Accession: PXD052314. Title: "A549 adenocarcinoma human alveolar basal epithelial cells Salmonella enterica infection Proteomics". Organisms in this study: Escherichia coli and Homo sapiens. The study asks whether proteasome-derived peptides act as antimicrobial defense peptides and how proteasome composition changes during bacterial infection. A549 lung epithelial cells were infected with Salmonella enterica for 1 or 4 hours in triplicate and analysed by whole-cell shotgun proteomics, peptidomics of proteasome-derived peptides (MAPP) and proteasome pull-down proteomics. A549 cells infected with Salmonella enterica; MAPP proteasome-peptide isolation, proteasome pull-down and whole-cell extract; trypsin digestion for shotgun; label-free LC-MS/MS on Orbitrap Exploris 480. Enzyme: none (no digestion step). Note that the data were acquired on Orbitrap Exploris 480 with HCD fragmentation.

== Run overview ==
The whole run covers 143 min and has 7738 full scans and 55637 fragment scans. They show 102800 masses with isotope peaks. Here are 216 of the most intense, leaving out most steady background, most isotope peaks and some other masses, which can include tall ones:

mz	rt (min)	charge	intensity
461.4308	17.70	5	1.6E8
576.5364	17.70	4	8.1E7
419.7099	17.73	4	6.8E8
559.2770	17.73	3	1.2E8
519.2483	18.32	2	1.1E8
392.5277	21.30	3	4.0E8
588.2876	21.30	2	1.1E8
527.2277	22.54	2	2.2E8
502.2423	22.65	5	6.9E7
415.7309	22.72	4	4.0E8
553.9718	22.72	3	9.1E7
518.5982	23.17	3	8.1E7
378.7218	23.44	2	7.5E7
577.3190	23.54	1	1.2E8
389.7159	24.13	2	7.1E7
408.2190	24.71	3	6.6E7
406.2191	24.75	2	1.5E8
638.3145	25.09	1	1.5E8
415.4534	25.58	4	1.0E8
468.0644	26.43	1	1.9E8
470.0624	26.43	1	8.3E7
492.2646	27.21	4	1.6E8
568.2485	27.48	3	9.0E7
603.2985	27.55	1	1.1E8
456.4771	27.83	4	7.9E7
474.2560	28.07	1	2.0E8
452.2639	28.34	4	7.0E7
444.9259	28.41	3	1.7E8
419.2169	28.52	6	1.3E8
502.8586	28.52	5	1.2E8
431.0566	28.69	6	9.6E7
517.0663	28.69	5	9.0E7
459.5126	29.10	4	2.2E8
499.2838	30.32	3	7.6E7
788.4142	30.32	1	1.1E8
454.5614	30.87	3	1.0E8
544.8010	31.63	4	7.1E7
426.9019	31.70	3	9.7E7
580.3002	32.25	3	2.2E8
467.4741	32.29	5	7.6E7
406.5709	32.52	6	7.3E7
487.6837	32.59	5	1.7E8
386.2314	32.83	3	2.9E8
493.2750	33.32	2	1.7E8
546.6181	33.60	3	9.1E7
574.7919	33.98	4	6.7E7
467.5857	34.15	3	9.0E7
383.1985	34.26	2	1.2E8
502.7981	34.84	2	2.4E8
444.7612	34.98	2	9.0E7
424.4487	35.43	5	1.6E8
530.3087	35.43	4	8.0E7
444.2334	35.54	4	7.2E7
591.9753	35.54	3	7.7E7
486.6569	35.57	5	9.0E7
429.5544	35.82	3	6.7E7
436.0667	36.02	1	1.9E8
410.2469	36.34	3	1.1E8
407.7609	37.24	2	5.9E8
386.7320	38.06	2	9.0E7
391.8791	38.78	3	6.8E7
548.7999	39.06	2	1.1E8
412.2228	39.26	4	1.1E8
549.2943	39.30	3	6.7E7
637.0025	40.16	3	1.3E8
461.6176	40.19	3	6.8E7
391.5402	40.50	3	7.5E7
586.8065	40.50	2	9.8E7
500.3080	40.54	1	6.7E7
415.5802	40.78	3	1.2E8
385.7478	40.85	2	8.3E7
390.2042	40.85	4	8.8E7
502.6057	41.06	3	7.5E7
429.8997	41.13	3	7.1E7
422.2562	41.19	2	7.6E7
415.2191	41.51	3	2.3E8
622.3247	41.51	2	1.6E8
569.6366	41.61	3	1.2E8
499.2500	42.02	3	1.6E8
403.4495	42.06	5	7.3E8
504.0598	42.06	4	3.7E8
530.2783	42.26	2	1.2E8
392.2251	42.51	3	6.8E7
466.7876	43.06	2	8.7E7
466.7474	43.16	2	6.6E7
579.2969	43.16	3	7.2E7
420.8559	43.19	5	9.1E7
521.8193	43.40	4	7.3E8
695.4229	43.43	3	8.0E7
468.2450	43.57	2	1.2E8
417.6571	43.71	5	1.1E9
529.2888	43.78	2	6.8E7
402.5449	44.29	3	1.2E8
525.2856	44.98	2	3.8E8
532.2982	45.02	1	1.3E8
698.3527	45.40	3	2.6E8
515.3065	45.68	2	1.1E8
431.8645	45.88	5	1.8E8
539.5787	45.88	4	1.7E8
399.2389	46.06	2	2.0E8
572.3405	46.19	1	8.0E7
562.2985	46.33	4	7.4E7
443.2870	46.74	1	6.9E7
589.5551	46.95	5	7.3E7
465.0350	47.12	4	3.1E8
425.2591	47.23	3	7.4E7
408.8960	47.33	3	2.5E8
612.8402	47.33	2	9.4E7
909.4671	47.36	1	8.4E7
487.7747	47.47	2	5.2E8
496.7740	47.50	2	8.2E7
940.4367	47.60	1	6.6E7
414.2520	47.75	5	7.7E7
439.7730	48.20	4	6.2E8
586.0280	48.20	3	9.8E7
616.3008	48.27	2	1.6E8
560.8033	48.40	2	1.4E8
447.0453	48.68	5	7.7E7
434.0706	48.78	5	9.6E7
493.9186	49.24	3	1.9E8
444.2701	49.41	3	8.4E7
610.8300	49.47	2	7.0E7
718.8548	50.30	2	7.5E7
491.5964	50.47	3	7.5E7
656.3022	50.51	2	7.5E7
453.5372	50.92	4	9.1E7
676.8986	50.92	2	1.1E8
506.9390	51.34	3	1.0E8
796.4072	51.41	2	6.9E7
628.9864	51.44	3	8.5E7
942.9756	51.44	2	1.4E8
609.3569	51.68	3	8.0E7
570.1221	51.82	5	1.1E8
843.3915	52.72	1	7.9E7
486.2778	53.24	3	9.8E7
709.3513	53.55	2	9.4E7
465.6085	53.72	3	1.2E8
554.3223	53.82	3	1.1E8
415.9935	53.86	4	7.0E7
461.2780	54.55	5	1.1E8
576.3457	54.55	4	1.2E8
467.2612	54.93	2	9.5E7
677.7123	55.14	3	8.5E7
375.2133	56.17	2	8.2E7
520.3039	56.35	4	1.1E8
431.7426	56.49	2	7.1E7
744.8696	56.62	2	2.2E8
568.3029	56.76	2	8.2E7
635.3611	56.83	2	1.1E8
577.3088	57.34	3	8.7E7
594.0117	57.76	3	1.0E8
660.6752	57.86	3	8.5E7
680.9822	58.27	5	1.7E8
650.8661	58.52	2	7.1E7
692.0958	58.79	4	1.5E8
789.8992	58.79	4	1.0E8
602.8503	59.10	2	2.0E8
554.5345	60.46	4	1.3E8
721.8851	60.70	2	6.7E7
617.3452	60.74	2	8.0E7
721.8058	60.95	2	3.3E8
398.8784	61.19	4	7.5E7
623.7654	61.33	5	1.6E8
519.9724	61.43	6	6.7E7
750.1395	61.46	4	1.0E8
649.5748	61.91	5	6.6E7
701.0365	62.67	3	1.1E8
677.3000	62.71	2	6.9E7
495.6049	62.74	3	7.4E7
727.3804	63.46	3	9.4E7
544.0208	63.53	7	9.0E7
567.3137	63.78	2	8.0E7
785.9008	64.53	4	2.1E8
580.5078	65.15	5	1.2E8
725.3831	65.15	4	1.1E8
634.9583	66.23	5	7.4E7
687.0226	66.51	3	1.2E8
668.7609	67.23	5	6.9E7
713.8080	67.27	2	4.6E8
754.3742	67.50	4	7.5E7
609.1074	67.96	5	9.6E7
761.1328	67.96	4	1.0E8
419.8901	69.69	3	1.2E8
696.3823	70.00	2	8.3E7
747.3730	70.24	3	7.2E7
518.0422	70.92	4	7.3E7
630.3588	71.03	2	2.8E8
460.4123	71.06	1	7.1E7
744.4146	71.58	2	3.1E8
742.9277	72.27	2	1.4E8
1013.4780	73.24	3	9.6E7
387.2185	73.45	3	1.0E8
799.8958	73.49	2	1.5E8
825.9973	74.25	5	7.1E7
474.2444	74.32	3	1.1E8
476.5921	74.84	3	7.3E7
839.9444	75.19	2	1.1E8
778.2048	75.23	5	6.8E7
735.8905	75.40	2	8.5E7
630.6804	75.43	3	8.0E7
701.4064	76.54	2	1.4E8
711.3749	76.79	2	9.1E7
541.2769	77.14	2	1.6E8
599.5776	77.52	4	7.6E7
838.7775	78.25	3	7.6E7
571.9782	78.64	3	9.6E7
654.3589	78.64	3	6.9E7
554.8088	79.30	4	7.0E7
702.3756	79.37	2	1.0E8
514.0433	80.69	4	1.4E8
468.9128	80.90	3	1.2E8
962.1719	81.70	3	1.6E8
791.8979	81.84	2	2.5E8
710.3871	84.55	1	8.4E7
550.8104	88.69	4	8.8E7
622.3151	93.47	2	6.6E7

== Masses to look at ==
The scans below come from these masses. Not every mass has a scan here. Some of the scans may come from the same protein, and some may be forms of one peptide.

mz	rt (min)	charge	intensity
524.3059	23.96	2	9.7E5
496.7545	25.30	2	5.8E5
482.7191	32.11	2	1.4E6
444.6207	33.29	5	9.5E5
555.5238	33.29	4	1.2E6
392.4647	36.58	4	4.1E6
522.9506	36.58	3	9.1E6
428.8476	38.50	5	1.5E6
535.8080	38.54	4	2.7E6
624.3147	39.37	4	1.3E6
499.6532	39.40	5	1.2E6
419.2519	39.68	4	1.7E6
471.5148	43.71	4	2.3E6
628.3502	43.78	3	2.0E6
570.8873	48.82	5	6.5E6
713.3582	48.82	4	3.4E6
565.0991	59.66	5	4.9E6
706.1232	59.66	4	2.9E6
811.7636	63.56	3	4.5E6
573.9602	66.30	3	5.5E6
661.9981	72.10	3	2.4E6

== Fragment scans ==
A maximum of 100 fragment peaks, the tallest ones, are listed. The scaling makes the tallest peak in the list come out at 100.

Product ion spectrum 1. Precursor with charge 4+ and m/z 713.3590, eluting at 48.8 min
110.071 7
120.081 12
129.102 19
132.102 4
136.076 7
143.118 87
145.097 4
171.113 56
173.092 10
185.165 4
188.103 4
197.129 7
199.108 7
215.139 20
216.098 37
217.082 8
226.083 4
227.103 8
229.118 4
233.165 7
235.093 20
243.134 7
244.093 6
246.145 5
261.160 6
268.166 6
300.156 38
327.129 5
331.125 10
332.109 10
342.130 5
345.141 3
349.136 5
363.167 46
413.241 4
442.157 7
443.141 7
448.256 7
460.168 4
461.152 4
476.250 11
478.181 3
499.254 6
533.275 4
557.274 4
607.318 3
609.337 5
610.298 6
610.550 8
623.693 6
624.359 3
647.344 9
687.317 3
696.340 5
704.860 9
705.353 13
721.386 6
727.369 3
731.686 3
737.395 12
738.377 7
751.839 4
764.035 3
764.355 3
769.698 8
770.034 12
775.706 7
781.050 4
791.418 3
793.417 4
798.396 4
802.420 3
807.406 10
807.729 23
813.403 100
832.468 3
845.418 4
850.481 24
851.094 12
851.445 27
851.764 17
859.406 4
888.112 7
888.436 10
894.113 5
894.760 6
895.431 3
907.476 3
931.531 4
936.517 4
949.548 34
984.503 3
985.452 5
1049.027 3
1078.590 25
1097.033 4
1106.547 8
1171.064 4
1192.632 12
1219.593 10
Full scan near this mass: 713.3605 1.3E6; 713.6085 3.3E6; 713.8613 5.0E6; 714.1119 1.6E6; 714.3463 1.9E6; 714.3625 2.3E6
Suggested sequence: GLELPEDEEEKKKMEESKAKFENL (0.99)
Explained peaks: 120.081 imm F | 132.102 y1 | 143.118 a2 | 171.113 b2 | 229.118 y2-17 | 246.145 y2 | 300.156 b3 | 342.130 internal PED | 413.241 b4 | 476.250 internal AKFE | 533.275 y9(2+) | 721.386 y6 | 727.369 y12(2+) | 781.050 y19(3+) | 791.418 y13(2+) | 813.403 y20(3+) | 832.468 y7-17 | 851.094 y21(3+) | 894.113 y22(3+) | 936.517 y8 | 984.503 y16(2+) | 1049.027 y17(2+) | 1106.547 y18(2+) | 1171.064 y19(2+) | 1219.593 y20(2+)

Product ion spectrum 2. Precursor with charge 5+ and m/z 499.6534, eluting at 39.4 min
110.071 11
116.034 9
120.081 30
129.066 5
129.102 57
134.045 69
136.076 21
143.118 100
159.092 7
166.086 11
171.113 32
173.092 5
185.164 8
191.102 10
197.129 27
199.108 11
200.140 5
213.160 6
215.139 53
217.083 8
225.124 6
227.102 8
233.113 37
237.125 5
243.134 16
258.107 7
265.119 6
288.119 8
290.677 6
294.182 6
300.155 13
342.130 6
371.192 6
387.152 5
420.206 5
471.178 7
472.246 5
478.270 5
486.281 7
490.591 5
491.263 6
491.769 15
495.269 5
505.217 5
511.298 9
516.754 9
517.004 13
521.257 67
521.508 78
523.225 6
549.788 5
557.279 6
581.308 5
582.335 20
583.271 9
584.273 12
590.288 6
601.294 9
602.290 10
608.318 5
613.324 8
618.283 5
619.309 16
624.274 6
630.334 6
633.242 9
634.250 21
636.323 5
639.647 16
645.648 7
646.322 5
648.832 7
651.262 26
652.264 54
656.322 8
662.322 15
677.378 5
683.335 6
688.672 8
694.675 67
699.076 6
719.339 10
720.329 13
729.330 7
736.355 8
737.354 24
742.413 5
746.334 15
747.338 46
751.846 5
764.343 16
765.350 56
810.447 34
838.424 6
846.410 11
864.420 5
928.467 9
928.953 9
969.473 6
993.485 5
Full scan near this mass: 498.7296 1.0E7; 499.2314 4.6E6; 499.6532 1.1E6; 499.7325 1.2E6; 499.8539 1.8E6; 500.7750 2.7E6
Compared with scan 1, the neutral mass is about 356.18 Da lighter. Shared peaks include scan 1's b2 and b3. Shifted by that mass, divided by the ion's charge: that scan's y13(2+) to 613.324 (y10(2+) here), y18(2+) to 928.467 (y15(2+) here), y19(3+) to 662.322 (y16(3+) here), y20(3+) to 694.675 (y17(3+) here).
Suggested sequence: GLELPEDEEEKKKMEESKAKF (0.99)
Explained peaks: 120.081 imm F | 143.118 a2 | 166.086 y1 | 171.113 b2 | 290.677 y5(2+) | 294.182 y2 | 300.155 b3 | 342.130 internal PED | 613.324 y10(2+) | 619.309 y15(3+) | 662.322 y16(3+) | 677.378 y11(2+) | 694.675 y17(3+) | 736.355 b7-18 | 838.424 y7 | 928.467 y15(2+) | 969.473 y8

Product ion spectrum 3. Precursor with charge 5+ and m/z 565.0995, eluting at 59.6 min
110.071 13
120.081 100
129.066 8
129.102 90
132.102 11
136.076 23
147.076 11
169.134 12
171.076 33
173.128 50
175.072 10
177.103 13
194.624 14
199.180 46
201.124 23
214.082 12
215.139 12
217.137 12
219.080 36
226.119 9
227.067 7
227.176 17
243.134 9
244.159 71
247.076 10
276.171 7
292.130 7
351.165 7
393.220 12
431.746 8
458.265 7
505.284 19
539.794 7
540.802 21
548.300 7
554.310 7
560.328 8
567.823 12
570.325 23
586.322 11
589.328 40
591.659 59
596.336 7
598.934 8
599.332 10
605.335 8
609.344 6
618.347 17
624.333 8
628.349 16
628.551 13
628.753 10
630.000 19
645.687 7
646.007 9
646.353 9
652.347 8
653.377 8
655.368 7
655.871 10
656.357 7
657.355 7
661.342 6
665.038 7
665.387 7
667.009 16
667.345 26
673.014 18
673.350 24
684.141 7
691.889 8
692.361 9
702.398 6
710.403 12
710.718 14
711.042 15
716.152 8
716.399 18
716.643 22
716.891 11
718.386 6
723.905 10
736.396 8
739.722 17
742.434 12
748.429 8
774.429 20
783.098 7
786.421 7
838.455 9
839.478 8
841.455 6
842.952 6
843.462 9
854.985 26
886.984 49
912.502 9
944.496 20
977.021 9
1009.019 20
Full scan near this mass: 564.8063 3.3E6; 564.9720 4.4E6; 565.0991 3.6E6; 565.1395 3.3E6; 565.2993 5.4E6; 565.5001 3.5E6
Suggested sequence: LLSSGFSLEDPQTHSNRIYRM(+15.99)IKL (0.99)
Explained peaks: 110.071 imm H | 120.081 imm F | 132.102 y1 | 136.076 imm Y | 199.180 a2 | 227.176 b2 | 292.130 internal SGF | 458.265 b5 | 591.659 y14(3+) | 605.335 b6 | 630.000 y15(3+) | 655.368 y10(2+) | 655.871 y10(2+) 13C | 673.014 y16(3+) | 673.350 y16(3+) 13C | 692.361 b7 | 710.718 y17(3+) | 723.905 y11(2+) | 739.722 y18(3+) | 742.434 y12-64(2+) | 774.429 y12(2+) | 838.455 y13(2+) | 839.478 y6 | 854.985 y14-64(2+) | 886.984 y14(2+) | 912.502 y15-64(2+) | 944.496 y15(2+) | 977.021 y16-64(2+) | 1009.019 y16(2+)

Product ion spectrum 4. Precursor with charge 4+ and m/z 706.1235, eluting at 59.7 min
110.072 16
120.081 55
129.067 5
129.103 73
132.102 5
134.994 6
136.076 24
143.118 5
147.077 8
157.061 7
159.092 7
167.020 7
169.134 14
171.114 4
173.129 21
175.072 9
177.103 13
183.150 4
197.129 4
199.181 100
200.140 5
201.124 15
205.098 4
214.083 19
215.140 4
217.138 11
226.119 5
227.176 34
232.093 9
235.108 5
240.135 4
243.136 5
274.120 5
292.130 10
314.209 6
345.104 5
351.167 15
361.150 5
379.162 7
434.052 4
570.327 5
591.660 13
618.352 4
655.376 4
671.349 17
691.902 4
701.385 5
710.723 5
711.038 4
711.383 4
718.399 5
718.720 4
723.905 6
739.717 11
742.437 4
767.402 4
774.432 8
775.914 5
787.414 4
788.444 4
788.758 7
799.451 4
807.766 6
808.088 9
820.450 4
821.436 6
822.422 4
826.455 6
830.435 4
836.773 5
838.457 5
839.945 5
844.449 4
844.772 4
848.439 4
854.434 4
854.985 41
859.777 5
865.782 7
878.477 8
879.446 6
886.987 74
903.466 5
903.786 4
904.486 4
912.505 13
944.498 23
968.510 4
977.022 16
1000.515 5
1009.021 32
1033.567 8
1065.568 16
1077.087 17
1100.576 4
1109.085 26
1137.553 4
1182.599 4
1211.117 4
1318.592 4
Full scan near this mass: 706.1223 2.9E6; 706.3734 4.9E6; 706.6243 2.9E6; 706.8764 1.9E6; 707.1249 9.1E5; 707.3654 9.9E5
The same neutral mass as scan 3, at another charge and at about the same time. Recurring here: that scan's y12(2+), y13(2+), y14(2+), y14(3+), y15(2+), y16(2+), y17(3+) and y18(3+).
Suggested sequence: LLSSGFSLEDPQTHSNRIYRM(+15.99)IKL (0.99)
Explained peaks: 110.072 imm H | 120.081 imm F | 132.102 y1 | 136.076 imm Y | 147.077 internal SS-28 | 157.061 internal SS-18 | 173.129 internal LS-28 | 175.072 internal SS | 177.103 internal GF-28 | 199.181 a2 | 201.124 internal LS | 205.098 internal GF | 214.083 internal SSG-18 | 215.140 internal LE-28 | 226.119 internal PQ | 227.176 b2 | 232.093 internal SSG | 235.108 internal FS | 243.136 internal LE | 274.120 internal SGF-18 | 292.130 internal SGF | 314.209 b3 | 379.162 internal SSGF | 591.660 y14(3+) | 655.376 y10(2+) | 691.902 y11-64(2+) | 710.723 y17(3+) | 723.905 y11(2+) | 739.717 y18(3+) | 774.432 y12(2+) | 836.773 y21(3+) | 838.457 y13(2+) | 854.985 y14-64(2+) | 865.782 y22(3+) | 878.477 y14-17(2+) | 886.987 y14(2+) | 903.466 y23(3+) | 912.505 y15-64(2+) | 944.498 y15(2+) | 977.022 y16-64(2+) | 1000.515 y16-17(2+) | 1009.021 y16(2+) | 1033.567 y17-64(2+) | 1065.568 y17(2+) | 1077.087 y18-64(2+) | 1100.576 y18-17(2+) | 1109.085 y18(2+) | 1182.599 y19(2+) | 1211.117 y20(2+)

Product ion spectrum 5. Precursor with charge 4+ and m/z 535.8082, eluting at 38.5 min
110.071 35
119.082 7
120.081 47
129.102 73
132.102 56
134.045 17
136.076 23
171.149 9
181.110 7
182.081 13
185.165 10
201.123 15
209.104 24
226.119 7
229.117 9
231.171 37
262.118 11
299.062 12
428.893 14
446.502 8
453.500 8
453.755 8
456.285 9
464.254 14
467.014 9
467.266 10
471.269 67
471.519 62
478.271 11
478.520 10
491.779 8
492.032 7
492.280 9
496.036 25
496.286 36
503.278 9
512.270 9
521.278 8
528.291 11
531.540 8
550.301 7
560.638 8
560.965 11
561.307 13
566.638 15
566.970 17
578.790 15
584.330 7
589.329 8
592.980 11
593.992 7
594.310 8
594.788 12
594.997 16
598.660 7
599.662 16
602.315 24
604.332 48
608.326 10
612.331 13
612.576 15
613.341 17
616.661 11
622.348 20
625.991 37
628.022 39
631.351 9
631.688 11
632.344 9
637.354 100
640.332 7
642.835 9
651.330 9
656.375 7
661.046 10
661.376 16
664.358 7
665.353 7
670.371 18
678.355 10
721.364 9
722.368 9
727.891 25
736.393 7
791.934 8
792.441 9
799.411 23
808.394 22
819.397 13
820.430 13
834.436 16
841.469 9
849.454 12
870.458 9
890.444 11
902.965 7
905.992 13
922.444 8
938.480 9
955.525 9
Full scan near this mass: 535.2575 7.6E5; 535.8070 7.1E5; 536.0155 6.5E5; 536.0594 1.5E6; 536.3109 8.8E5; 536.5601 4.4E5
Suggested sequence: RQKAEADKNDKAVKDLVVL (0.99)
Explained peaks: 132.102 y1 | 231.171 y2 | 428.893 b11(3+) | 456.285 internal VKDL | 464.254 b8(2+) | 467.266 b4-17 | 512.270 b9-18(2+) | 521.278 b9(2+) | 528.291 b14(3+) | 566.638 b15(3+) | 566.970 b15(3+) 13C | 578.790 b10(2+) | 604.332 b16(3+) | 613.341 b5 | 637.354 b17(3+) | 642.835 b11(2+) | 670.371 b18(3+) | 678.355 b12(2+) | 727.891 b13(2+) | 791.934 b14(2+) | 792.441 b14(2+) 13C | 799.411 b7 | 849.454 b15(2+) | 905.992 b16(2+) | 955.525 b17(2+)

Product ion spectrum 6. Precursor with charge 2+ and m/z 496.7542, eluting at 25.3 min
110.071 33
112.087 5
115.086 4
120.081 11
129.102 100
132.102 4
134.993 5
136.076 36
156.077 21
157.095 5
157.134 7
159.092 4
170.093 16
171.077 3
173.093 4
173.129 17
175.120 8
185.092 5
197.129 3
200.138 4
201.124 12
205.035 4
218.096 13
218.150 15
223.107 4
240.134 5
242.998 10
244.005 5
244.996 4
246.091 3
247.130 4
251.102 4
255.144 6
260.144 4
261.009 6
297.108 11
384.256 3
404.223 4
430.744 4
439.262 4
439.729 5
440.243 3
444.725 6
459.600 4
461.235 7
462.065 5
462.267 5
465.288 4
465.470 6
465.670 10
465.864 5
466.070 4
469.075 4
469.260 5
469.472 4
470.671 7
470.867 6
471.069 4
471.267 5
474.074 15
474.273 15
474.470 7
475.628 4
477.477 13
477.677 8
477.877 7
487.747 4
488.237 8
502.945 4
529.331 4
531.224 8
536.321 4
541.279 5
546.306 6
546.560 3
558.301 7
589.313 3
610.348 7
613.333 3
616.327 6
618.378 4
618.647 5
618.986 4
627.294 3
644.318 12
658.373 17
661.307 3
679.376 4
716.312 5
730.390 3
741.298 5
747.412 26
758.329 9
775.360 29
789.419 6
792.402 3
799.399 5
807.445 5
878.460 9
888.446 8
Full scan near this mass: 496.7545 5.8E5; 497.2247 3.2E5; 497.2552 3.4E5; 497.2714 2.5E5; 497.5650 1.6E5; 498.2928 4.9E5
Suggested sequence: NMERIMKA (0.99)
Explained peaks: 112.087 imm R-17 | 200.138 y2-18 | 201.124 y2-17 | 218.096 a2 | 218.150 y2 | 246.091 b2 | 439.729 y7(2+) | 462.267 y4 | 487.747 prec-18(2+) | 488.237 prec-17(2+) | 529.331 internal RIMK | 531.224 b4 | 616.327 a5 | 618.378 y5 | 627.294 b5-17 | 644.318 b5 | 730.390 y6-17 | 747.412 y6 | 758.329 b6-17 | 775.360 b6 | 878.460 y7

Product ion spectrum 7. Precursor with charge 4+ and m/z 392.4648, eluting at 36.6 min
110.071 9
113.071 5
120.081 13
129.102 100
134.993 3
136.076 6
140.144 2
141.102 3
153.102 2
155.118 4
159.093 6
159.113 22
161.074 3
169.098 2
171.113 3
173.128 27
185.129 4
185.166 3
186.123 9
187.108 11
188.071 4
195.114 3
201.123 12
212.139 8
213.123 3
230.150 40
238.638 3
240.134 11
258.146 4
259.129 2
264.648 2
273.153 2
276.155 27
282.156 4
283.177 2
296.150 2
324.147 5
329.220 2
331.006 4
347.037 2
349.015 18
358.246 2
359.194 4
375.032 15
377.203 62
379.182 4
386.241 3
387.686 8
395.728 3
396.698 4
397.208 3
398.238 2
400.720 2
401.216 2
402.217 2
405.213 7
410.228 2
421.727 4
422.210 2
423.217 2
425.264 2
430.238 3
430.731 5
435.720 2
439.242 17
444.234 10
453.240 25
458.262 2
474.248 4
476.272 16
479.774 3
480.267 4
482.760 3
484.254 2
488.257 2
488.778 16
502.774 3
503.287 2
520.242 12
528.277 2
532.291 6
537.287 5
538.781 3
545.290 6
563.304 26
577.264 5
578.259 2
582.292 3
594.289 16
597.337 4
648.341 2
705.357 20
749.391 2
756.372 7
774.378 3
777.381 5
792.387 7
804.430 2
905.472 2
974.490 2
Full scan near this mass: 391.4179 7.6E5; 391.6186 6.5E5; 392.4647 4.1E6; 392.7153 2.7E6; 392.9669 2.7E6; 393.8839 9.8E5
Suggested sequence: KEFDGKSLVSVTKE (0.99)
Explained peaks: 120.081 imm F | 159.113 internal VS-28 | 169.098 internal VS-18 | 173.128 internal SL-28 | 186.123 internal GK | 187.108 internal VS | 201.123 internal SL | 230.150 a2 | 238.638 y4(2+) | 240.134 b2-18 | 258.146 b2 | 259.129 y2-17 | 273.153 y5-18(2+) | 276.155 y2 | 282.156 y5(2+) | 329.220 internal KSL | 359.194 y3-18 | 377.203 y3 | 386.241 internal GKSL | 396.698 b7(2+) | 405.213 b3 | 444.234 b8-18(2+) | 453.240 b8(2+) | 458.262 y4-18 | 476.272 y4 | 502.774 b9(2+) | 520.242 b4 | 537.287 b10-18(2+) | 545.290 y5-18 | 563.304 y5 | 577.264 b5 | 705.357 b6 | 774.378 b7-18 | 792.387 b7 | 905.472 b8

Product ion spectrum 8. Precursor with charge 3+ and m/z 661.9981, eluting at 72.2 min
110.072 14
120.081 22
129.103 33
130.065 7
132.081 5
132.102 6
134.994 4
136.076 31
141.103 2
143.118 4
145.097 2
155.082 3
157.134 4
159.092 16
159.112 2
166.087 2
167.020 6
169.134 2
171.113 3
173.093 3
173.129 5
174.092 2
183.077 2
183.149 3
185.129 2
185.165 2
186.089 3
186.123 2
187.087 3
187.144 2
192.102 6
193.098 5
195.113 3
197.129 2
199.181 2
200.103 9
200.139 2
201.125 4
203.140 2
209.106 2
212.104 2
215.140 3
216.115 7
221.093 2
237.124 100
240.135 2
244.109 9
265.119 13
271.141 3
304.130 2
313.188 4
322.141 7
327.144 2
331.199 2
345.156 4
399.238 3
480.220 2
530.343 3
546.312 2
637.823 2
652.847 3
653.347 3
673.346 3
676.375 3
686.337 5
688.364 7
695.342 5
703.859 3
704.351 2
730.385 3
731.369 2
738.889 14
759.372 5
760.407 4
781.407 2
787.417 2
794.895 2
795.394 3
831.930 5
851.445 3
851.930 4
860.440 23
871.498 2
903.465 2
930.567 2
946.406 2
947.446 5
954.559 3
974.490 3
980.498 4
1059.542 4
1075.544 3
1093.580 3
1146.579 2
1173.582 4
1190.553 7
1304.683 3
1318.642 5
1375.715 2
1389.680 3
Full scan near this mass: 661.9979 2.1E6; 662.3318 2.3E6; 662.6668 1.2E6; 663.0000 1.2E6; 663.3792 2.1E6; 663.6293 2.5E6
Suggested sequence: TYGWTANMERIMKAQAL (0.99)
Explained peaks: 132.102 y1 | 136.076 imm Y | 145.097 internal TA-28 | 155.082 internal TA-18 | 159.092 imm W | 173.093 internal TA | 185.129 y2-18 | 186.089 internal AN | 193.098 internal YG-28 | 200.103 internal AQ | 200.139 internal KA | 203.140 y2 | 216.115 internal GW-28 | 221.093 internal YG | 237.124 a2 | 244.109 internal GW | 265.119 b2 | 271.141 internal AQA | 304.130 b3-18 | 313.188 y3-18 | 322.141 b3 | 327.144 internal GWT-18 | 331.199 y3 | 345.156 internal GWT | 399.238 internal ERI | 652.847 y11(2+) | 653.347 y11(2+) 13C | 688.364 y12(2+) | 738.889 y13(2+) | 831.930 y14(2+) | 851.930 y15-17(2+) | 860.440 y15(2+) | 930.567 y8 | 1304.683 y11 | 1375.715 y12

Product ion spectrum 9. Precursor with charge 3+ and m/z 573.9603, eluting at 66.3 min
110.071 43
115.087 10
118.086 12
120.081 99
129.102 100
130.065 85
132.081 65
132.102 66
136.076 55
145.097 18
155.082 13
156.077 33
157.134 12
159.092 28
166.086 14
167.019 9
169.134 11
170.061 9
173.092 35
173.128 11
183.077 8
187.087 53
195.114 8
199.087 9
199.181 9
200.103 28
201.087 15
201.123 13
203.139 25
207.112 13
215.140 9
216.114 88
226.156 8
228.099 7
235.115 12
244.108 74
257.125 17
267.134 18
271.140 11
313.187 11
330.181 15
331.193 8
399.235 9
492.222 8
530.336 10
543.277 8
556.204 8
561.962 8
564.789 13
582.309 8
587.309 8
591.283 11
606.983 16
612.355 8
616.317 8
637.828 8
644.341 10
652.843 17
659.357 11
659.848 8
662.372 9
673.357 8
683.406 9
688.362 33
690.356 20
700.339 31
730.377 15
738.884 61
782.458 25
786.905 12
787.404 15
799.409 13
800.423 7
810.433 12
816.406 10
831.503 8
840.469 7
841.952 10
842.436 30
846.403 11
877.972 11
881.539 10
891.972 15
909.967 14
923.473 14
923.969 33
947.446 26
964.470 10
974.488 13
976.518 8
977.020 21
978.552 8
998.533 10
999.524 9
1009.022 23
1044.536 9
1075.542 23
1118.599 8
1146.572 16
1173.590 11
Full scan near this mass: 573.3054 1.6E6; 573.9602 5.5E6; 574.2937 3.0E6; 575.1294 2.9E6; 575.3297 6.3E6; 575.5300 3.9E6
Compared with scan 8, the neutral mass is about 264.11 Da lighter. The peaks in common include that scan's y1, y2, y3, y11(2+), y12(2+) and y13(2+).
Suggested sequence: GWTANMERIMKAQAL (0.99)
Explained peaks: 132.102 y1 | 159.092 imm W | 203.139 y2 | 216.114 a2 | 244.108 b2 | 271.140 internal AQA | 313.187 y3-18 | 331.193 y3 | 399.235 internal ERI | 530.336 y5 | 587.309 y10-17(2+) | 644.341 y6-17 | 652.843 y11(2+) | 688.362 y12(2+) | 730.377 y13-17(2+) | 738.884 y13(2+)

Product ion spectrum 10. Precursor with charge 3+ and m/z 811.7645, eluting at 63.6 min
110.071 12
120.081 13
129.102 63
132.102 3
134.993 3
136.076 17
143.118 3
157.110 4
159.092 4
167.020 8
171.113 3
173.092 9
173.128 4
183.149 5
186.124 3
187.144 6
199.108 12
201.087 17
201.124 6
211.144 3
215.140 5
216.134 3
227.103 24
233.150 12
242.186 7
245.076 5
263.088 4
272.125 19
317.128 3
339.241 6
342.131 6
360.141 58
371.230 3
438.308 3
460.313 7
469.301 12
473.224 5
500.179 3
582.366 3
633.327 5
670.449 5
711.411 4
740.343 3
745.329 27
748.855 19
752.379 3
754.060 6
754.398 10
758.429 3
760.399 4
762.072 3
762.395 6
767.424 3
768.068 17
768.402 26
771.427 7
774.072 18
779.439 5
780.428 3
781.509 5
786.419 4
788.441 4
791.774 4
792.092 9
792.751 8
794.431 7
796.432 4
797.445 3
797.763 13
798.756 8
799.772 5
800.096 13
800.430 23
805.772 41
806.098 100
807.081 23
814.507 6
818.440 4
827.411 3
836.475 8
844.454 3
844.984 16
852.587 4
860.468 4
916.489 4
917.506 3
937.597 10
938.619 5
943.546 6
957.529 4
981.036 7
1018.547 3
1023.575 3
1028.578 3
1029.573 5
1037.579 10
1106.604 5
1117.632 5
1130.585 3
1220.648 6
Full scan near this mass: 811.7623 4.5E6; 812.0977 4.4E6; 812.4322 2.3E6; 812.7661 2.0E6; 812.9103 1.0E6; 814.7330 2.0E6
Suggested sequence: LKEFDGKSLVSVTKEGLELPED (0.90)
Explained peaks: 120.081 imm F | 242.186 b2 | 245.076 y2-18 | 263.088 y2 | 342.131 y3-18 | 360.141 y3 | 371.230 b3 | 473.224 y4 | 633.327 b5 | 758.429 b14-17(2+) | 774.072 y21(3+) | 800.430 b7-18 | 806.098 prec-17(3+) | 818.440 b7 | 981.036 b18(2+) | 1028.578 b19-18(2+) | 1037.579 b19(2+) | 1117.632 b10

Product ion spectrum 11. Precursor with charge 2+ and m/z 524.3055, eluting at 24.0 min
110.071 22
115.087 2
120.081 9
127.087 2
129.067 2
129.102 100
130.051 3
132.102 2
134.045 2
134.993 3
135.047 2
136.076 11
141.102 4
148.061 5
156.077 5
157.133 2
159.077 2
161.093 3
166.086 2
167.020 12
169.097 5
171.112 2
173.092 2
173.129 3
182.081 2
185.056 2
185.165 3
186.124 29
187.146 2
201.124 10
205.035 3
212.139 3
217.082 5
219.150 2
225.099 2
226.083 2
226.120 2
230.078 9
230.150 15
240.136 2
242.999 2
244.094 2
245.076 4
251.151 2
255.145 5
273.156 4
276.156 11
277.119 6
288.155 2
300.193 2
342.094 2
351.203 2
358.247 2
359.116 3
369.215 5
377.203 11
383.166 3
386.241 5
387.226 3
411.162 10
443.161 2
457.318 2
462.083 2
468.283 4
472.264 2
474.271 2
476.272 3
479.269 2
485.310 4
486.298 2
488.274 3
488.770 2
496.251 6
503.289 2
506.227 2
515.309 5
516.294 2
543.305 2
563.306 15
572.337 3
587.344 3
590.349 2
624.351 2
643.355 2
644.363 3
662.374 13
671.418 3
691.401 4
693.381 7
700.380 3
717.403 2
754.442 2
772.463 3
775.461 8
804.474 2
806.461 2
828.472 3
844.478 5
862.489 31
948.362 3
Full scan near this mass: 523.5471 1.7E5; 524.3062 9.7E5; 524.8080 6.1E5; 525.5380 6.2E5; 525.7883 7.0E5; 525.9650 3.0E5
Relative to scan 7, this peptide measures about 519.23 Da lighter. The peaks in common include scan 7's y2, y3, y4 and y5. Shifted by that mass: scan 7's b6 to 186.124 (b2 here), b7 to 273.156 (b3 here), b8 to 386.241 (b4 here).
Suggested sequence: GKSLVSVTKE (0.99)
Explained peaks: 130.051 y1-18 | 148.061 y1 | 169.097 b2-17 | 186.124 b2 | 255.145 b3-18 | 273.156 b3 | 276.156 y2 | 288.155 internal SVT | 300.193 internal SLV | 358.247 a4 | 369.215 b4-17 | 377.203 y3 | 386.241 b4 | 387.226 internal SLVS | 468.283 b5-17 | 476.272 y4 | 485.310 b5 | 515.309 prec-18(2+) | 563.306 y5 | 572.337 b6 | 644.363 y6-18 | 662.374 y6 | 671.418 b7 | 754.442 b8-18 | 772.463 b8 | 775.461 y7 | 844.478 y8-18 | 862.489 y8

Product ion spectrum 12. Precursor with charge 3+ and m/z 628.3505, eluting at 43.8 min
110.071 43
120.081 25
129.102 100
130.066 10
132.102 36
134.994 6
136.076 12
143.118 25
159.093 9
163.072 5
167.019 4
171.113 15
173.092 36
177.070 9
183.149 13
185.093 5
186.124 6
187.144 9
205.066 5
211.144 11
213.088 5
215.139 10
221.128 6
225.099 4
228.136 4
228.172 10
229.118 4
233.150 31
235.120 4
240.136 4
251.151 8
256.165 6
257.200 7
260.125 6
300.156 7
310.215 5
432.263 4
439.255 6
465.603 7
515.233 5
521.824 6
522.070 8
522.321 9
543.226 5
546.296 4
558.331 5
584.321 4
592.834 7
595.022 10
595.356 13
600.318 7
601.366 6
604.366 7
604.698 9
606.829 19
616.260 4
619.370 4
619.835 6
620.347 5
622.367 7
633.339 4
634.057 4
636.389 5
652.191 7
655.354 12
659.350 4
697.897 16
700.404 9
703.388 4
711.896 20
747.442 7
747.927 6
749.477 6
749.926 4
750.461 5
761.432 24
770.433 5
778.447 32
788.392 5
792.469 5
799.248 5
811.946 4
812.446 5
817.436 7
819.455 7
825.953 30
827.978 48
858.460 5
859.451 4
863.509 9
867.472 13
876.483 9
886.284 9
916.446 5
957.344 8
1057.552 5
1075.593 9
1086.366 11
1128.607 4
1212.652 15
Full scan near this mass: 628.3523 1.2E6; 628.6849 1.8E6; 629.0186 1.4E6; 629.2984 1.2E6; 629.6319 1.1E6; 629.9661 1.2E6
Suggested sequence: KKHLEINPDHPIVETL (0.99)
Explained peaks: 110.071 imm H | 129.102 b2(2+) | 132.102 y1 | 215.139 y2-18 | 233.150 y2 | 257.200 b2 | 310.215 internal PIV | 432.263 b7(2+) | 439.255 internal PIVE | 606.829 b10(2+) | 636.389 b5 | 655.354 b11(2+) | 659.350 internal PDHPIV | 703.388 b12-17(2+) | 711.896 b12(2+) | 749.477 b6 | 761.432 b13(2+) | 817.436 b14-17(2+) | 825.953 b14(2+) | 863.509 b7 | 867.472 b15-18(2+) | 876.483 b15(2+) | 1075.593 b9 | 1212.652 b10

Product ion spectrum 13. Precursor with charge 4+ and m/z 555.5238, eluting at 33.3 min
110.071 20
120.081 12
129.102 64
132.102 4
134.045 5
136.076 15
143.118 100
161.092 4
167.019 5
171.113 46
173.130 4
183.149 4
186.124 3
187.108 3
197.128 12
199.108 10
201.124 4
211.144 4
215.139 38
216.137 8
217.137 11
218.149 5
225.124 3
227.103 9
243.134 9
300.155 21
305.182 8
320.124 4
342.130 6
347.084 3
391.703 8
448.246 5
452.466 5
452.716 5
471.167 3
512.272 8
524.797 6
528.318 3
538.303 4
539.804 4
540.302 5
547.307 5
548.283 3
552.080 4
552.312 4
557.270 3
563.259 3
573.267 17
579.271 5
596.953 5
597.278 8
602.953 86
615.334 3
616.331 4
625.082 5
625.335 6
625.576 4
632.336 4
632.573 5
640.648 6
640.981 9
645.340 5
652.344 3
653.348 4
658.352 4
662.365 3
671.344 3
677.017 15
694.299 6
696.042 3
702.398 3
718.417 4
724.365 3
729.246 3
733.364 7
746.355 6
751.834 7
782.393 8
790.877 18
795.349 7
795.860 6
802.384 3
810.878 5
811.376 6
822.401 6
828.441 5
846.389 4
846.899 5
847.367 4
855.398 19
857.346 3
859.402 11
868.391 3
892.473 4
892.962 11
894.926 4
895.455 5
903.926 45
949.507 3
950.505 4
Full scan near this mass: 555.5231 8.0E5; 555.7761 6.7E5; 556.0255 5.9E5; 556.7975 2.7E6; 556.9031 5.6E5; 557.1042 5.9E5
Relative to scan 2, this peptide measures about 275.16 Da lighter. Shared peaks include scan 2's b2 and b3. Shifted by that mass, divided by the ion's charge: that scan's y11(2+) to 539.804 (y9(2+) here), y15(2+) to 790.877 (y13(2+) here), y17(3+) to 602.953 (y15(3+) here).
Suggested sequence: GLELPEDEEEKKKMEESKA (0.99)
Explained peaks: 143.118 a2 | 171.113 b2 | 183.149 internal LP-28 | 199.108 internal PE-28 | 201.124 y2-17 | 211.144 internal LP | 215.139 internal LE-28 | 218.149 y2 | 225.124 internal LE-18 | 227.103 internal PE | 243.134 internal LE | 300.155 b3 | 305.182 y3 | 342.130 internal PED | 539.804 y9(2+) | 540.302 y9(2+) 13C | 602.953 y15(3+) | 640.648 y16(3+) | 640.981 y16(3+) 13C | 724.365 y12-18(2+) | 733.364 y12(2+) | 790.877 y13(2+) | 822.401 y7 | 846.389 y14-18(2+) | 855.398 y14(2+) | 894.926 y15-18(2+) | 903.926 y15(2+) | 950.505 y8

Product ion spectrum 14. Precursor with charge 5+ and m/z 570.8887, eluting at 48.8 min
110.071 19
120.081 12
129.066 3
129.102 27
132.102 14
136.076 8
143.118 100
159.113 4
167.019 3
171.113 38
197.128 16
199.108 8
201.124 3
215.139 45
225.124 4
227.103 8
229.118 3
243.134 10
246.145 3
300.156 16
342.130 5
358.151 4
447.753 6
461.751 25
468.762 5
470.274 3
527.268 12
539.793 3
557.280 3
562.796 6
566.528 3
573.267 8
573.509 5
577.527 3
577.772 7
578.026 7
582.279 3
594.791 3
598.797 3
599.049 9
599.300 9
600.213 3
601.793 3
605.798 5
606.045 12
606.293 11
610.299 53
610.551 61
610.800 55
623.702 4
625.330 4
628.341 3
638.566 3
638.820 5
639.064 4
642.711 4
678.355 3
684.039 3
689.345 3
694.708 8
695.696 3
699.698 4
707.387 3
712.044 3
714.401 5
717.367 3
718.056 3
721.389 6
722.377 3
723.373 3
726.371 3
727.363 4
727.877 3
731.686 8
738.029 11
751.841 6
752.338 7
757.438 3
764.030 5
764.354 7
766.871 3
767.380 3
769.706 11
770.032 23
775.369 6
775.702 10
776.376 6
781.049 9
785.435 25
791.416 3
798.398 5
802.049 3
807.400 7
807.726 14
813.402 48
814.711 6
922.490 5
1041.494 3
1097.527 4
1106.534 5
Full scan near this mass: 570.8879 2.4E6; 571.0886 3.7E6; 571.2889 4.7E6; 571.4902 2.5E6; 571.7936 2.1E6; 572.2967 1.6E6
Same neutral mass as scan 1, at another charge and at about the same time. Shared peaks include that scan's y1, y2, y6, y12(2+), y13(2+), y18(2+), y19(3+) and y20(3+).
Suggested sequence: GLELPEDEEEKKKMEESKAKFENL (0.99)
Explained peaks: 120.081 imm F | 132.102 y1 | 143.118 a2 | 171.113 b2 | 229.118 y2-17 | 246.145 y2 | 300.156 b3 | 342.130 internal PED | 468.762 y8(2+) | 600.213 internal PEDEE | 699.698 y17(3+) | 721.389 y6 | 727.363 y12(2+) | 738.029 y18(3+) | 781.049 y19(3+) | 791.416 y13(2+) | 813.402 y20(3+) | 1097.527 y18-18(2+) | 1106.534 y18(2+)

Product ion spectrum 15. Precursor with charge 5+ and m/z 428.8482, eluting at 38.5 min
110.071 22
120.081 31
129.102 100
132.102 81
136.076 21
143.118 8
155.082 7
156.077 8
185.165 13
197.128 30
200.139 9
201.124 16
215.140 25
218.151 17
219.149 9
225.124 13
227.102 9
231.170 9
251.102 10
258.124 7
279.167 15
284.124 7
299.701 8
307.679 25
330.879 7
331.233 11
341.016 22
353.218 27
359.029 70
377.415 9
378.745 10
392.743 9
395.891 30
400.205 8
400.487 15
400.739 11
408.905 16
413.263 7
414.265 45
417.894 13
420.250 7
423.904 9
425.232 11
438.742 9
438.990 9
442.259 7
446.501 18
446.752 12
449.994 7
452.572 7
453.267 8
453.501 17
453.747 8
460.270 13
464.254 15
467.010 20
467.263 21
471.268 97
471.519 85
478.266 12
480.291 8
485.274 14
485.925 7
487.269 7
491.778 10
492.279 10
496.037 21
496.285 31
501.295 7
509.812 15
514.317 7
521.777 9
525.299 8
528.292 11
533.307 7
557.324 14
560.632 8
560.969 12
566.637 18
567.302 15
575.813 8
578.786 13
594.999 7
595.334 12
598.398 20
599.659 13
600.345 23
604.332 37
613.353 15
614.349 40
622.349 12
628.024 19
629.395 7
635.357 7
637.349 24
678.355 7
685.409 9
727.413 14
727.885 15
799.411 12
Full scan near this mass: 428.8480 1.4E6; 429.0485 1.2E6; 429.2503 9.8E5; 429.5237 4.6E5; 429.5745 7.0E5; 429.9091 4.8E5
Same neutral mass as scan 5, in a different charge state and at about the same time. Recurring here: that scan's b12(2+), b13(2+), b14(3+), b15(3+), b16(3+), b17(3+), y1 and y2.
Suggested sequence: RQKAEADKNDKAVKDLVVL (0.99)
Explained peaks: 132.102 y1 | 231.170 y2 | 400.205 b7(2+) | 413.263 b3 | 452.572 b12(3+) | 464.254 b8(2+) | 467.263 b4-17 | 528.292 b14(3+) | 566.637 b15(3+) | 578.786 b10(2+) | 595.334 b5-18 | 604.332 b16(3+) | 613.353 b5 | 637.349 b17(3+) | 678.355 b12(2+) | 727.885 b13(2+) | 799.411 b7

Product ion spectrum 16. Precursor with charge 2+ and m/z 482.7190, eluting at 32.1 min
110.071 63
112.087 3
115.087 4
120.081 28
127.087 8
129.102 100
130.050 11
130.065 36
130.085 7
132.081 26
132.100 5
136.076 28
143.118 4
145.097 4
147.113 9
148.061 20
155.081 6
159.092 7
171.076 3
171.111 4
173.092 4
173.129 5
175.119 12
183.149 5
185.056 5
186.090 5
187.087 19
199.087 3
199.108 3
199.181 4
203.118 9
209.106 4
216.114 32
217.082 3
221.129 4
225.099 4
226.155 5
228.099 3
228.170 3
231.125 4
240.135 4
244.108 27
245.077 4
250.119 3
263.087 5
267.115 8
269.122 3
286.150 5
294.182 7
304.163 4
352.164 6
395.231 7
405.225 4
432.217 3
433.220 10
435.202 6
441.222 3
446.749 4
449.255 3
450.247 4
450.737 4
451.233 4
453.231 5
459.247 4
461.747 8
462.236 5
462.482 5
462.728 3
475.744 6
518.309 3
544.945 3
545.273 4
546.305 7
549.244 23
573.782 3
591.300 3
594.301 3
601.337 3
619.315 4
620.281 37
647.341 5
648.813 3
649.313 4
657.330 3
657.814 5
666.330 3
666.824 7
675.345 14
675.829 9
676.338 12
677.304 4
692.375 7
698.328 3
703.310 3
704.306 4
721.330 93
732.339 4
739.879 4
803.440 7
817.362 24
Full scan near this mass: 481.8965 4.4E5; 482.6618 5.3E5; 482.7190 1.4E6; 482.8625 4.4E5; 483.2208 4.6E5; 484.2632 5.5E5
Suggested sequence: GWTANMER (0.98)
Explained peaks: 112.087 imm R-17 | 159.092 imm W | 175.119 y1 | 216.114 a2 | 244.108 b2 | 286.150 y2-18 | 304.163 y2 | 352.164 y6-18(2+) | 435.202 y3 | 549.244 y4 | 620.281 y5 | 704.306 y6-17 | 721.330 y6

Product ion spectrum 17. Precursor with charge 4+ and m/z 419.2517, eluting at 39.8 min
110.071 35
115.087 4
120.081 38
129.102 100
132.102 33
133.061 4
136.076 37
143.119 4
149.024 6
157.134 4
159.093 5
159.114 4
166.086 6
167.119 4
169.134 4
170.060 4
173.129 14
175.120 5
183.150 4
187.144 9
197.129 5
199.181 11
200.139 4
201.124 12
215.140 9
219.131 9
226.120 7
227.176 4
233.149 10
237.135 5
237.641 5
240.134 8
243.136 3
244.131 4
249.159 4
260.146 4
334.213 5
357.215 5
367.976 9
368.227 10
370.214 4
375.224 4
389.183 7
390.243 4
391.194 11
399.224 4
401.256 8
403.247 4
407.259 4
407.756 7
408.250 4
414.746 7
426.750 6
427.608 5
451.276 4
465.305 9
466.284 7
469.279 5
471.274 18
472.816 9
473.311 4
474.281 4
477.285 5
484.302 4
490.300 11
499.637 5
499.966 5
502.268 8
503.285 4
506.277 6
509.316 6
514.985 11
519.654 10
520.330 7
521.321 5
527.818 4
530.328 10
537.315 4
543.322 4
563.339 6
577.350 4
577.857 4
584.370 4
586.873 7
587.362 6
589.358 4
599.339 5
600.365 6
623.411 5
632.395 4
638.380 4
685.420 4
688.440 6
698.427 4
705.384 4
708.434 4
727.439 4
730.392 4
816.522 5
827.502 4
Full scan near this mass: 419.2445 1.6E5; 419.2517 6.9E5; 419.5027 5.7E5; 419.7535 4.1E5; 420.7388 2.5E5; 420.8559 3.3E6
Suggested sequence: MKEILDKKVEKVTI (0.99)
Explained peaks: 132.102 y1 | 215.140 y2-18 | 233.149 y2 | 260.146 b2 | 389.183 b3 | 414.746 prec-18(4+) | 472.816 y8(2+) | 502.268 b4 | 514.985 y13(3+) | 521.321 y9-18(2+) | 530.328 y9(2+) | 543.322 b9(2+) | 577.857 y10-18(2+) | 586.873 y10(2+) | 589.358 y5 | 599.339 b10-17(2+) | 730.392 b6 | 816.522 y7

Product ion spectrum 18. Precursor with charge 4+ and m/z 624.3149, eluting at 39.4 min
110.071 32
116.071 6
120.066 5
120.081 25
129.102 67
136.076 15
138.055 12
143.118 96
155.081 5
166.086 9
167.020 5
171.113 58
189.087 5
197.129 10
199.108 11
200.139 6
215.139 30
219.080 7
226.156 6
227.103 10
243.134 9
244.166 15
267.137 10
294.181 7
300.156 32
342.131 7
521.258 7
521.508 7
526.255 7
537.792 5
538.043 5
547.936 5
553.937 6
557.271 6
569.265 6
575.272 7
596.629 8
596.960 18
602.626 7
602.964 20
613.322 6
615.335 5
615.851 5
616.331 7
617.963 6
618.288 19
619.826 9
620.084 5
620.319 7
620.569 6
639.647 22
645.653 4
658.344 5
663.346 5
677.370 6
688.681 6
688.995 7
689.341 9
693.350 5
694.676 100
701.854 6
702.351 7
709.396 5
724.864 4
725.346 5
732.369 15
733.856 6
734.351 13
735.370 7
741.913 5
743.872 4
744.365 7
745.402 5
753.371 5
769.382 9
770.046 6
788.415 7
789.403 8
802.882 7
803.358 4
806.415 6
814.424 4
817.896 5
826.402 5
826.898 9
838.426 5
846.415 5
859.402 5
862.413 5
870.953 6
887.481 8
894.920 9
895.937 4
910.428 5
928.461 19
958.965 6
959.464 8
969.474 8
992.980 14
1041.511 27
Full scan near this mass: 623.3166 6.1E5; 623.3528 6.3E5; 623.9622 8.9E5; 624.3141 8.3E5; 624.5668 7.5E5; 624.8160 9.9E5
Same neutral mass as scan 2, at another charge and at about the same time. Shared peaks include that scan's b2, b3, y1, y2, y7, y8, y15(2+) and y17(3+).
Suggested sequence: GLELPEDEEEKKKMEESKAKF (0.99)
Explained peaks: 120.081 imm F | 143.118 a2 | 166.086 y1 | 171.113 b2 | 199.108 internal PE-28 | 200.139 internal KA | 215.139 internal LE-28 | 227.103 internal PE | 243.134 internal LE | 294.181 y2 | 300.156 b3 | 342.131 internal PED | 694.676 y17(3+) | 709.396 y6 | 732.369 y18(3+) | 734.351 b19(3+) | 741.913 y12(2+) | 806.415 y13(2+) | 838.426 y7 | 870.953 y14(2+) | 928.461 y15(2+) | 969.474 y8 | 992.980 y16(2+) | 1041.511 y17(2+)

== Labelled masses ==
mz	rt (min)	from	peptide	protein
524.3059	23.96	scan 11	GKSLVSVTKE	HSP90AB1 (or a close relative)
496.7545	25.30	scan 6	NMERIMKA	HSP90AB1 (or a close relative)
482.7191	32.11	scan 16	GWTANMER	HSP90AB1 (or a close relative)
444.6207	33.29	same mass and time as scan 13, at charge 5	GLELPEDEEEKKKMEESKA	HSP90AB1
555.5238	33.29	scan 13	GLELPEDEEEKKKMEESKA	HSP90AB1
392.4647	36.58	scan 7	KEFDGKSLVSVTKE	HSP90AB1 (or a close relative)
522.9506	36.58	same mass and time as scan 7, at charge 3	KEFDGKSLVSVTKE	HSP90AB1 (or a close relative)
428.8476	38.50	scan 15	RQKAEADKNDKAVKDLVVL	HSP90AB1 (or a close relative)
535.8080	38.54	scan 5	RQKAEADKNDKAVKDLVVL	HSP90AB1 (or a close relative)
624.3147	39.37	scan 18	GLELPEDEEEKKKMEESKAKF	HSP90AB1
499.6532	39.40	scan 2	GLELPEDEEEKKKMEESKAKF	HSP90AB1
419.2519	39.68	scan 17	MKEILDKKVEKVTI	HSP90AB1 (or a close relative)
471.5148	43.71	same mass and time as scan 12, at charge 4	KKHLEINPDHPIVETL	HSP90AB1
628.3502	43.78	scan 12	KKHLEINPDHPIVETL	HSP90AB1
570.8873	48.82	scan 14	GLELPEDEEEKKKMEESKAKFENL	HSP90AB1
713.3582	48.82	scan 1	GLELPEDEEEKKKMEESKAKFENL	HSP90AB1
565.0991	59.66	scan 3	LLSSGFSLEDPQTHSNRIYRM(+15.99)IKL	HSP90AB1
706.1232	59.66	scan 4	LLSSGFSLEDPQTHSNRIYRM(+15.99)IKL	HSP90AB1
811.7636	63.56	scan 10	LKEFDGKSLVSVTKEGLELPED	HSP90AB1 (or a close relative)
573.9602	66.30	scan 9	GWTANMERIMKAQAL	HSP90AB1 (or a close relative)
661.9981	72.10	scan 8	TYGWTANMERIMKAQAL	HSP90AB1 (or a close relative)

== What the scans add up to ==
- Scans 1, 2, 3, 4, 5, 6, 7, 8, 9, 10, 11, 12, 13, 14, 15, 16, 17 and 18: 14 peptides of Heat shock protein HSP 90-beta (HSP90AB1, P08238). These scans cover residues 525-563, 567-580, 595-611, 623-657 and 663-686 of its 724 residues. 9 of the peptides could also come from a close relative.